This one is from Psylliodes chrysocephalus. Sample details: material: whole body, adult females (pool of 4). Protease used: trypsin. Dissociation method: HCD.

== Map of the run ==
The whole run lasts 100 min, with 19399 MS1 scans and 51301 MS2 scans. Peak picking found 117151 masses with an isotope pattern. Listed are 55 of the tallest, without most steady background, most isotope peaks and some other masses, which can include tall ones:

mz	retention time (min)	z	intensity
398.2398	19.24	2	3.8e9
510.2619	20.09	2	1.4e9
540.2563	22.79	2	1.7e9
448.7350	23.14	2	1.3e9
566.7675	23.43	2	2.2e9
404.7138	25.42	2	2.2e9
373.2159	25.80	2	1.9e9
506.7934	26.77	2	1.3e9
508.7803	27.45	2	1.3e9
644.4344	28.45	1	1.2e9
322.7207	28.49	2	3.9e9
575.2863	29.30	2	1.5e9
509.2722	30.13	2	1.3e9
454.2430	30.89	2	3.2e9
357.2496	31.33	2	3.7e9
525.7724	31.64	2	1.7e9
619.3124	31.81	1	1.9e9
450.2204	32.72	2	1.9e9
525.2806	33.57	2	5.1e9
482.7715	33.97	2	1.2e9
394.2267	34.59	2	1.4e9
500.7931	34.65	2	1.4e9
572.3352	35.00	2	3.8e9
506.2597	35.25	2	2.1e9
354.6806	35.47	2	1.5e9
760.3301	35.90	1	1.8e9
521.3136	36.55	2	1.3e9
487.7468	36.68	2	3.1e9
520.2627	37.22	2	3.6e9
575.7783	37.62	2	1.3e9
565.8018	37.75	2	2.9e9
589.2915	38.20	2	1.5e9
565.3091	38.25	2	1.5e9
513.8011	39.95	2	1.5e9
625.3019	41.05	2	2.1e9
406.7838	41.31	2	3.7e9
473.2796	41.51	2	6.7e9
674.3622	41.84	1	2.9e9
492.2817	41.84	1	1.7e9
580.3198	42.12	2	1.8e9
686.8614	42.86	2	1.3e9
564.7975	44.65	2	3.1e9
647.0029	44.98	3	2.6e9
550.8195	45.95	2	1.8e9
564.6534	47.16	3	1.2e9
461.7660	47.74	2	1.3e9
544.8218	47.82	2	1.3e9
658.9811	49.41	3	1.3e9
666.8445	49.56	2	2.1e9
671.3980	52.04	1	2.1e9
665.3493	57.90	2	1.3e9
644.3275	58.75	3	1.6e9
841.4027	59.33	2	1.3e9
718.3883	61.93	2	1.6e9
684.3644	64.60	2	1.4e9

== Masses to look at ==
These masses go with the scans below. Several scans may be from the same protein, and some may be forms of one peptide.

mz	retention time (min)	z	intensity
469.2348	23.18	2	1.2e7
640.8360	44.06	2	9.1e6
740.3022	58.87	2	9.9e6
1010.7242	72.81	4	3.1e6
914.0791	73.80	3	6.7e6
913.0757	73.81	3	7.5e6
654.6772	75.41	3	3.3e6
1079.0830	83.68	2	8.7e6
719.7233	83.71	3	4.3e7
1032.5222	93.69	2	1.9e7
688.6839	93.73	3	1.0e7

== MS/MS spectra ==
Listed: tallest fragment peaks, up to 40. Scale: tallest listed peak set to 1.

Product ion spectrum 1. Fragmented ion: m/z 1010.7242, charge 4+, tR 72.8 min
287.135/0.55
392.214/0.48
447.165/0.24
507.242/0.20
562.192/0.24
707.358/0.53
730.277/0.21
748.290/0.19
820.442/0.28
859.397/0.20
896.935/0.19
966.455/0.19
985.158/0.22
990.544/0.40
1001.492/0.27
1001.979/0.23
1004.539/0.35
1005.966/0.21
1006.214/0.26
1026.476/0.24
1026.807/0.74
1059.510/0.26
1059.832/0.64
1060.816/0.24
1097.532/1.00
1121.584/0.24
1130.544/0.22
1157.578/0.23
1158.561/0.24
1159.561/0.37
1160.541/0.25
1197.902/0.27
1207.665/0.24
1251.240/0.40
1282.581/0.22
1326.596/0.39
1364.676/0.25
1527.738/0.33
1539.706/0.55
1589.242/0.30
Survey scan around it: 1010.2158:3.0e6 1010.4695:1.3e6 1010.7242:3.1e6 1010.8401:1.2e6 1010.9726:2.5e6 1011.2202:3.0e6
Match: TGQC(cam)DSVIVGAANLAQHDEFQ(deam)HMYNEMGLISLDGSTK with an M+2 precursor
How sure: very low
Could also be: TGQC(cam)DSVIVGAANLAQ(deam)HDEFQHMYNEMGLISLDGSTK with an M+2 precursor (very low); TGQC(cam)DSVIVGAANLAQHDEFQHMYNEMGLISLDGSTK with an M+3 precursor (very low); TGQC(cam)DSVIVGAAN(deam)LAQHDEFQHMYNEMGLISLDGSTK with an M+2 precursor (very low)
A deamidated peptide is hard to tell from a heavier isotope of the unmodified one.
From: Uncharacterized protein (PSYICH_LOCUS14928, A0A9P0GMS7)
Peak identities (first sequence): b3 287.135; y4 392.214; b4 447.165; y5 507.242; b5 562.192; y7 707.358; b7-18 730.277; b7 748.290; y8 820.442; y10 990.544; parent-17^4 1005.966; parent-17^4 iso1 1006.214; y28^3 1026.807; y29^3 1059.832; y30^3 1097.532; y11 1121.584; y31^3 1130.544; b12 1159.561; y33^3 1197.902; y34^3 1251.240; y22-17^2 1282.581; y23^2 1326.596; y13 1364.676; y14 1527.738; y28^2 1539.706; y29^2 1589.242

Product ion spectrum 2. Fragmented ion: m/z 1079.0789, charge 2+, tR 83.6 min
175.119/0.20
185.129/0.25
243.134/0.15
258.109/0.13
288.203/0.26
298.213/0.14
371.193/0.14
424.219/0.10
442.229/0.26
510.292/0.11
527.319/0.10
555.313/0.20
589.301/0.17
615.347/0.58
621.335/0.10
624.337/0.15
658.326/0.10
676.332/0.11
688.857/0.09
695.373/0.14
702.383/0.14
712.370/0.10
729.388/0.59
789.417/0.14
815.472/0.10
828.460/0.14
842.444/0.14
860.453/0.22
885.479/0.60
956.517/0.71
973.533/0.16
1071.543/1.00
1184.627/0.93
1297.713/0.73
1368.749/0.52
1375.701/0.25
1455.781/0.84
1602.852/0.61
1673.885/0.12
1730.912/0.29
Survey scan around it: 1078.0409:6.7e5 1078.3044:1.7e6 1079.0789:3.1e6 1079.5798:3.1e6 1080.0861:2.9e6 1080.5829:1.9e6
Match: LALEGAFSALLDAGVNPTEIR
How sure: high
From: Uncharacterized protein (PSYICH_LOCUS14928, A0A9P0GMS7)
Peak identities: y1 175.119; b2 185.129; internal LE 243.134; internal EGA 258.109; y2 288.203; b3 298.213; internal ALEG 371.193; a6 527.319; b6 555.313; y5 615.347; b7 702.383; y6-17 712.370; y6 729.388; b8 789.417; y7 828.460; b9-18 842.444; b9 860.453; y8 885.479; y9 956.517; b10 973.533; y10 1071.543; y11 1184.627; y12 1297.713; y13 1368.749; y14 1455.781; y15 1602.852; y16 1673.885; y17 1730.912

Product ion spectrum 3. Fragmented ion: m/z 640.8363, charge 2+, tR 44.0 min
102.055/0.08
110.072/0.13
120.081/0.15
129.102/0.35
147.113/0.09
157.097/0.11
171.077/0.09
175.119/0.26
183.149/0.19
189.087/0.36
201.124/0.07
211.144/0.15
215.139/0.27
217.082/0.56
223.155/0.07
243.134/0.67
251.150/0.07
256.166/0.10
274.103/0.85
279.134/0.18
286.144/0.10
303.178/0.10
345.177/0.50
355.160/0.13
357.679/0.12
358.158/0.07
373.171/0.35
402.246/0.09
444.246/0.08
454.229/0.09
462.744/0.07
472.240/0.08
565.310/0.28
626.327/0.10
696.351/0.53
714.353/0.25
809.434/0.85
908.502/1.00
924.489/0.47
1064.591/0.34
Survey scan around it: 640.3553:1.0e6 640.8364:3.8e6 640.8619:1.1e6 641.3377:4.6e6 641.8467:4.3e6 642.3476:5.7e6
Match: SEGVVLMYVQR
How sure: high
From: Uncharacterized protein (PSYICH_LOCUS14928, A0A9P0GMS7)
Peak identities: imm E 102.055; internal GV-28 129.102; internal GV 157.097; y1 175.119; a2 189.087; b2 217.082; internal GVV 256.166; b3 274.103; y2 303.178; a4 345.177; b4-18 355.160; b4 373.171; y3 402.246; a5 444.246; b5-18 454.229; b5 472.240; y4 565.310; y5 696.351; y6 809.434; y7 908.502; y9 1064.591

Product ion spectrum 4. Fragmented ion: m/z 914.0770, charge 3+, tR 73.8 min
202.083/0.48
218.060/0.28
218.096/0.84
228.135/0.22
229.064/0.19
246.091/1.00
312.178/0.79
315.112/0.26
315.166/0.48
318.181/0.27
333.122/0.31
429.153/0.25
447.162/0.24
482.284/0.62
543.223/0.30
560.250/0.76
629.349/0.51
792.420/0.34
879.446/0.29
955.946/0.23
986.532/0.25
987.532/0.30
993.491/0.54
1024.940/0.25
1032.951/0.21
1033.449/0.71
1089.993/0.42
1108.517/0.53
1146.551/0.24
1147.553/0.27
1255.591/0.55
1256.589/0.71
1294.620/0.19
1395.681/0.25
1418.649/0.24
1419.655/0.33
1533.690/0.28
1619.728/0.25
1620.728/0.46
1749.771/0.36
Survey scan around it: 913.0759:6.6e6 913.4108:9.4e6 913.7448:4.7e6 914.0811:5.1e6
Match: NMSNLIGC(cam)VESN(deam)YFDNSYFGIHR with an M+2 precursor
How sure: medium
Could also be: NMSNLIGC(cam)VESNYFDNSYFGIHR with an M+3 precursor (very low)
A deamidated peptide is hard to tell from a heavier isotope of the unmodified one.
From: Uncharacterized protein (PSYICH_LOCUS14928, A0A9P0GMS7)
Peak identities (first sequence): internal SN 202.083; internal GC(cam) 218.060; a2 218.096; internal NL 228.135; b2-17 229.064; b2 246.091; y2 312.178; b3-18 315.112; internal SNL 315.166; internal FGI 318.181; b3 333.122; b4-18 429.153; b4 447.162; y4 482.284; b5-17 543.223; b5 560.250; y5 629.349; y6 792.420; y7 879.446; y8 993.491; y17-17^2 1024.940; y17^2 1033.449; y18^2 1089.993; y9 1108.517; y10 1255.591; y10 iso1 1256.589; y11 1418.649; y11 iso1 1419.655; y12 1533.690; y13 1620.728; y14 1749.771

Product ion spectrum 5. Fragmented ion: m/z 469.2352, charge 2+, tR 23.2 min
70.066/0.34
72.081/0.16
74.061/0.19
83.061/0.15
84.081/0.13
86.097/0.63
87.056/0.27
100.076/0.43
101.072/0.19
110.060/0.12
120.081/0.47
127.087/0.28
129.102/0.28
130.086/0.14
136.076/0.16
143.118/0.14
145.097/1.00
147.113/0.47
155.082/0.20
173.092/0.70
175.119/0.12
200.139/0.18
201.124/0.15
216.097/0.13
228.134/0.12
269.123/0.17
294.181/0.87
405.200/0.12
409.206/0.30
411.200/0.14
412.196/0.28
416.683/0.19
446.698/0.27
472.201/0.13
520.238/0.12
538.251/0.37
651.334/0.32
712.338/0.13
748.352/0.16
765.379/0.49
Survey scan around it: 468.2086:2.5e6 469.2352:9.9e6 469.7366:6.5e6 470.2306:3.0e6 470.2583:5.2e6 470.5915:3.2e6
Match: ATNLEDFK
How sure: high
From: Uncharacterized protein (PSYICH_LOCUS14928, A0A9P0GMS7)
Peak identities: imm T 74.061; imm K-17 84.081; imm L/I 86.097; imm N 87.056; imm F 120.081; y1-18 129.102; y1-17 130.086; a2 145.097; y1 147.113; b2-18 155.082; b2 173.092; internal NL-28 200.139; internal TN 216.097; internal NL 228.134; b3-18 269.123; y2 294.181; y3 409.206; internal NLED 472.201; y4-18 520.238; y4 538.251; y5 651.334; y6-17 748.352; y6 765.379

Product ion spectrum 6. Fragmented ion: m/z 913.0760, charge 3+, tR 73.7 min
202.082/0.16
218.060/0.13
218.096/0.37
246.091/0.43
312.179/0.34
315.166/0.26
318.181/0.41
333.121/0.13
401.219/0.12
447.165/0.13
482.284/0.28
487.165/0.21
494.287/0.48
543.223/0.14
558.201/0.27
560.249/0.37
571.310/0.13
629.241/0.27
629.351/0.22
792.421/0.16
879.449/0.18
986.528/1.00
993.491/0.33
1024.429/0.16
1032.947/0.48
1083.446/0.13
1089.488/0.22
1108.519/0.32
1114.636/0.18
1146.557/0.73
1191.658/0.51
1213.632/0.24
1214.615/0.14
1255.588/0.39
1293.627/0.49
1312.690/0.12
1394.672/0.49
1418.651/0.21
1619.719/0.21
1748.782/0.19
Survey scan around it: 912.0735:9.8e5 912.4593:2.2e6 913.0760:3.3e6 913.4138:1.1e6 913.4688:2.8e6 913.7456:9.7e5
Match: NMSNLIGC(cam)VESNYFDNSYFGIHR
How sure: high
From: Uncharacterized protein (PSYICH_LOCUS14928, A0A9P0GMS7)
Peak identities: internal SN 202.082; internal GC(cam) 218.060; a2 218.096; b2 246.091; y2 312.179; internal SNL 315.166; internal FGI 318.181; b3 333.121; b4 447.165; y4 482.284; b5-17 543.223; b5 560.249; y5 629.351; y6 792.421; y7 879.449; y8 993.491; y17-17^2 1024.429; y17^2 1032.947; y18^2 1089.488; y9 1108.519; y10 1255.588; y11 1418.651; y13 1619.719; y14 1748.782

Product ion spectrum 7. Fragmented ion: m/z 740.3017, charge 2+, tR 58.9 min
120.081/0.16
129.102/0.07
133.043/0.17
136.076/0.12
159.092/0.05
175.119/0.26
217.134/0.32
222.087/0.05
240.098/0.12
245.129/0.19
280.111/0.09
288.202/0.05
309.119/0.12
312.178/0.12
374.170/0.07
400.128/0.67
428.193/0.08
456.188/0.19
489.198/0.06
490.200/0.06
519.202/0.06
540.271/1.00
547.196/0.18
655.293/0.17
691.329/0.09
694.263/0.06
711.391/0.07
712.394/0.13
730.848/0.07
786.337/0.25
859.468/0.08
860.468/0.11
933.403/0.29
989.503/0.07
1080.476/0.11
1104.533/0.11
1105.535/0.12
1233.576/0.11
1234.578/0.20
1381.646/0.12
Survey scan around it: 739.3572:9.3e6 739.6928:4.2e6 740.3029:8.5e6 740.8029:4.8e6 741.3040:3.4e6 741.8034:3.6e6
Match: (pyro)-QQC(cam)FFMDPMHR
How sure: high
From: Uncharacterized protein (PSYICH_LOCUS14928, A0A9P0GMS7)
Peak identities: imm F 120.081; imm C(cam) 133.043; y1 175.119; b2-18 222.087; b2 240.098; y2 312.178; b3 400.128; a4 519.202; y4 540.271; b4 547.196; y5 655.293; b5 694.263; y6 786.337; y7 933.403; y8 1080.476

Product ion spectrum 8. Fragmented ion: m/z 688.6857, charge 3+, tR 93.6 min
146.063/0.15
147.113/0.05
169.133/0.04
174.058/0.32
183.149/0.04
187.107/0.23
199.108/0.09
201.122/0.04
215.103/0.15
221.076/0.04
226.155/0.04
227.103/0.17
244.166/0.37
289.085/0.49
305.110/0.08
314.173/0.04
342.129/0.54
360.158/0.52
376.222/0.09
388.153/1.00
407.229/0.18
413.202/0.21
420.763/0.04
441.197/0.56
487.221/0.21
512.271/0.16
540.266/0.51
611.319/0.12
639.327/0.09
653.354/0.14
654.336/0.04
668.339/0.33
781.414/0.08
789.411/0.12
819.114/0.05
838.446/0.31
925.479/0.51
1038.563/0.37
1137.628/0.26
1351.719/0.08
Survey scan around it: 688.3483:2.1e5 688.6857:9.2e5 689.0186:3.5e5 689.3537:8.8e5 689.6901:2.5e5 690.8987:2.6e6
Match: (ac)-MDVVPEDVVISGIGGFYPK
How sure: high
From: Uncharacterized protein (PSYICH_LOCUS14928, A0A9P0GMS7)
Peak identities: a1 146.063; y1 147.113; b1 174.058; internal DV-28 187.107; internal PE-28 199.108; internal IS 201.122; internal DV 215.103; y2-18 226.155; internal PE 227.103; y2 244.166; b2 289.085; internal DVV 314.173; internal PED 342.129; a3 360.158; b3 388.153; y3 407.229; internal VPED 441.197; b4 487.221; internal PEDVV 540.266; y5 611.319; internal PEDVVI 653.354; y6 668.339; y15^2 789.411; y8 838.446; y9 925.479; y10 1038.563; y11 1137.628; y13 1351.719

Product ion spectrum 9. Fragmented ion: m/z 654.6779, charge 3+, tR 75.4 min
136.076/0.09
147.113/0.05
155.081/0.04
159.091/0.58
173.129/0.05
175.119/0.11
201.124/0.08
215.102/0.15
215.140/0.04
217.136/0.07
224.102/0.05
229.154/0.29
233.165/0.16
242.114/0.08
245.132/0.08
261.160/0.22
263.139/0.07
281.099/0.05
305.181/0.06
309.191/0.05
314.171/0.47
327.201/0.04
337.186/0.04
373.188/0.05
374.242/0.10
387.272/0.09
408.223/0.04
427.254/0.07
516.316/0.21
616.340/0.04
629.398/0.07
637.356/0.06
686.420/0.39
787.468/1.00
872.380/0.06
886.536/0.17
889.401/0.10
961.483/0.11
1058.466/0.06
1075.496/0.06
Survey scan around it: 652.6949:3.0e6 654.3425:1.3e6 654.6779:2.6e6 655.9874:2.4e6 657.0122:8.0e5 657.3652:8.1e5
Match: GPSIAYDANWVTGIEVLR with an M+1 precursor
How sure: high
From: Uncharacterized protein (PSYICH_LOCUS14928, A0A9P0GMS7)
Peak identities: imm Y 136.076; b2 155.081; imm W 159.091; internal SI-28 173.129; y1 175.119; internal SI 201.124; b3-18 224.102; b3 242.114; b4-18 337.186; y3 387.272; b5-18 408.223; y4 516.316; y5 629.398; y6 686.420; y7 787.468; b9-17 872.380; y8 886.536; b9 889.401; b10-17 1058.466

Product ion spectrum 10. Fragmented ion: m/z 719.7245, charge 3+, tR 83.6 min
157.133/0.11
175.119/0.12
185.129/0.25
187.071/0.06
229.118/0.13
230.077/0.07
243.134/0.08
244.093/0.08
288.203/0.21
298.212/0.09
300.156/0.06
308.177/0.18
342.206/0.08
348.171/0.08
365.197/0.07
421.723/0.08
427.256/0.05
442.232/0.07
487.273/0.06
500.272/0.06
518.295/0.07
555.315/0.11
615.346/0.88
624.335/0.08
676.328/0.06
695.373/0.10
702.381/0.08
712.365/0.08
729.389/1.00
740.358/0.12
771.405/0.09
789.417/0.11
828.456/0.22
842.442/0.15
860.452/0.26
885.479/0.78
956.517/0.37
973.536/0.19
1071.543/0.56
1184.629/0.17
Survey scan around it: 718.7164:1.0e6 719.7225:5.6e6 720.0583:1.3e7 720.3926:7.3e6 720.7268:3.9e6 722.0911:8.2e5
The same neutral mass as scan 2, at another charge and at about the same time. Recurring here: that scan's y2, y5, y6, y7, y8, y9, y10 and y11.
Match: LALEGAFSALLDAGVNPTEIR
How sure: high
From: Uncharacterized protein (PSYICH_LOCUS14928, A0A9P0GMS7)
Peak identities: a2 157.133; y1 175.119; b2 185.129; internal EG 187.071; internal LD 229.118; internal LE 243.134; internal DAG 244.093; y2 288.203; b3 298.212; internal LEG 300.156; y5^2 308.177; y6^2 365.197; b4 427.256; y4 518.295; b6 555.315; y5 615.346; b7 702.381; y6-17 712.365; y6 729.389; b8-18 771.405; b8 789.417; y7 828.456; b9-18 842.442; b9 860.452; y8 885.479; y9 956.517; b10 973.536; y10 1071.543; y11 1184.629

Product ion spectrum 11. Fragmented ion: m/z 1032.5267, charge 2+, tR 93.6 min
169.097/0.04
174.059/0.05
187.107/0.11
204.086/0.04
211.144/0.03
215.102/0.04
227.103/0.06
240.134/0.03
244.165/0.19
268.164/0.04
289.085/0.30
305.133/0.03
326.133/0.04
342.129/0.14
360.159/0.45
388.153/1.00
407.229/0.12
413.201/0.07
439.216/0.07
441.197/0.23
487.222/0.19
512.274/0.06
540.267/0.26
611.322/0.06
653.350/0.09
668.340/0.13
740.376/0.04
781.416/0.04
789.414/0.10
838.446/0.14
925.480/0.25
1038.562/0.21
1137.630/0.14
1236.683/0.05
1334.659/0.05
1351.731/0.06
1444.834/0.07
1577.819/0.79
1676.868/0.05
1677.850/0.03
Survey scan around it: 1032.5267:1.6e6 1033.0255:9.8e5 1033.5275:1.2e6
Same neutral mass as scan 8, in a different charge state and at about the same time. Shared peaks include scan 8's y5, y6, y8, y9, y10, y11, y13 and y15^2.
Match: (ac)-MDVVPEDVVISGIGGFYPK
How sure: high
From: Uncharacterized protein (PSYICH_LOCUS14928, A0A9P0GMS7)
Peak identities: b1 174.059; internal DV-28 187.107; internal DV 215.102; internal PE 227.103; y2 244.165; b2 289.085; internal PED 342.129; a3 360.159; b3 388.153; y3 407.229; internal VPED 441.197; b4 487.222; internal PEDVV 540.267; y5 611.322; internal PEDVVI 653.350; y6 668.340; y7 781.416; y15^2 789.414; y8 838.446; y9 925.480; y10 1038.562; y11 1137.630; y13 1351.731; y15 1577.819

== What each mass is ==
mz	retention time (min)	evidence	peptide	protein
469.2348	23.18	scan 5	ATNLEDFK	Uncharacterized protein (A0A9P0GMS7)
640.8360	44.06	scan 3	SEGVVLMYVQR	Uncharacterized protein (A0A9P0GMS7)
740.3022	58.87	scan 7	(pyro)-QQC(cam)FFMDPMHR	Uncharacterized protein (A0A9P0GMS7)
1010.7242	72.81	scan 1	TGQC(cam)DSVIVGAANLAQHDEFQ(deam)HMYNEMGLISLDGSTK with an M+2 precursor (uncertain)	Uncharacterized protein (A0A9P0GMS7)
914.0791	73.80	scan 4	NMSNLIGC(cam)VESN(deam)YFDNSYFGIHR with an M+2 precursor (uncertain)	Uncharacterized protein (A0A9P0GMS7)
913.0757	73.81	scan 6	NMSNLIGC(cam)VESNYFDNSYFGIHR	Uncharacterized protein (A0A9P0GMS7)
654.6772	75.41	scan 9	GPSIAYDANWVTGIEVLR with an M+1 precursor	Uncharacterized protein (A0A9P0GMS7)
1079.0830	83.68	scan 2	LALEGAFSALLDAGVNPTEIR	Uncharacterized protein (A0A9P0GMS7)
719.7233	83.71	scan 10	LALEGAFSALLDAGVNPTEIR	Uncharacterized protein (A0A9P0GMS7)
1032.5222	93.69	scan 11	(ac)-MDVVPEDVVISGIGGFYPK	Uncharacterized protein (A0A9P0GMS7)
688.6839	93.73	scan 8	(ac)-MDVVPEDVVISGIGGFYPK	Uncharacterized protein (A0A9P0GMS7)

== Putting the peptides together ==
- Scans 1, 2, 3, 4, 5, 6, 7, 8, 9, 10 and 11: 8 peptides of Uncharacterized protein (PSYICH_LOCUS14928, A0A9P0GMS7). These scans cover residues 1-27, 46-100, 149-166, 174-210 and 222-232 of its 2132 residues.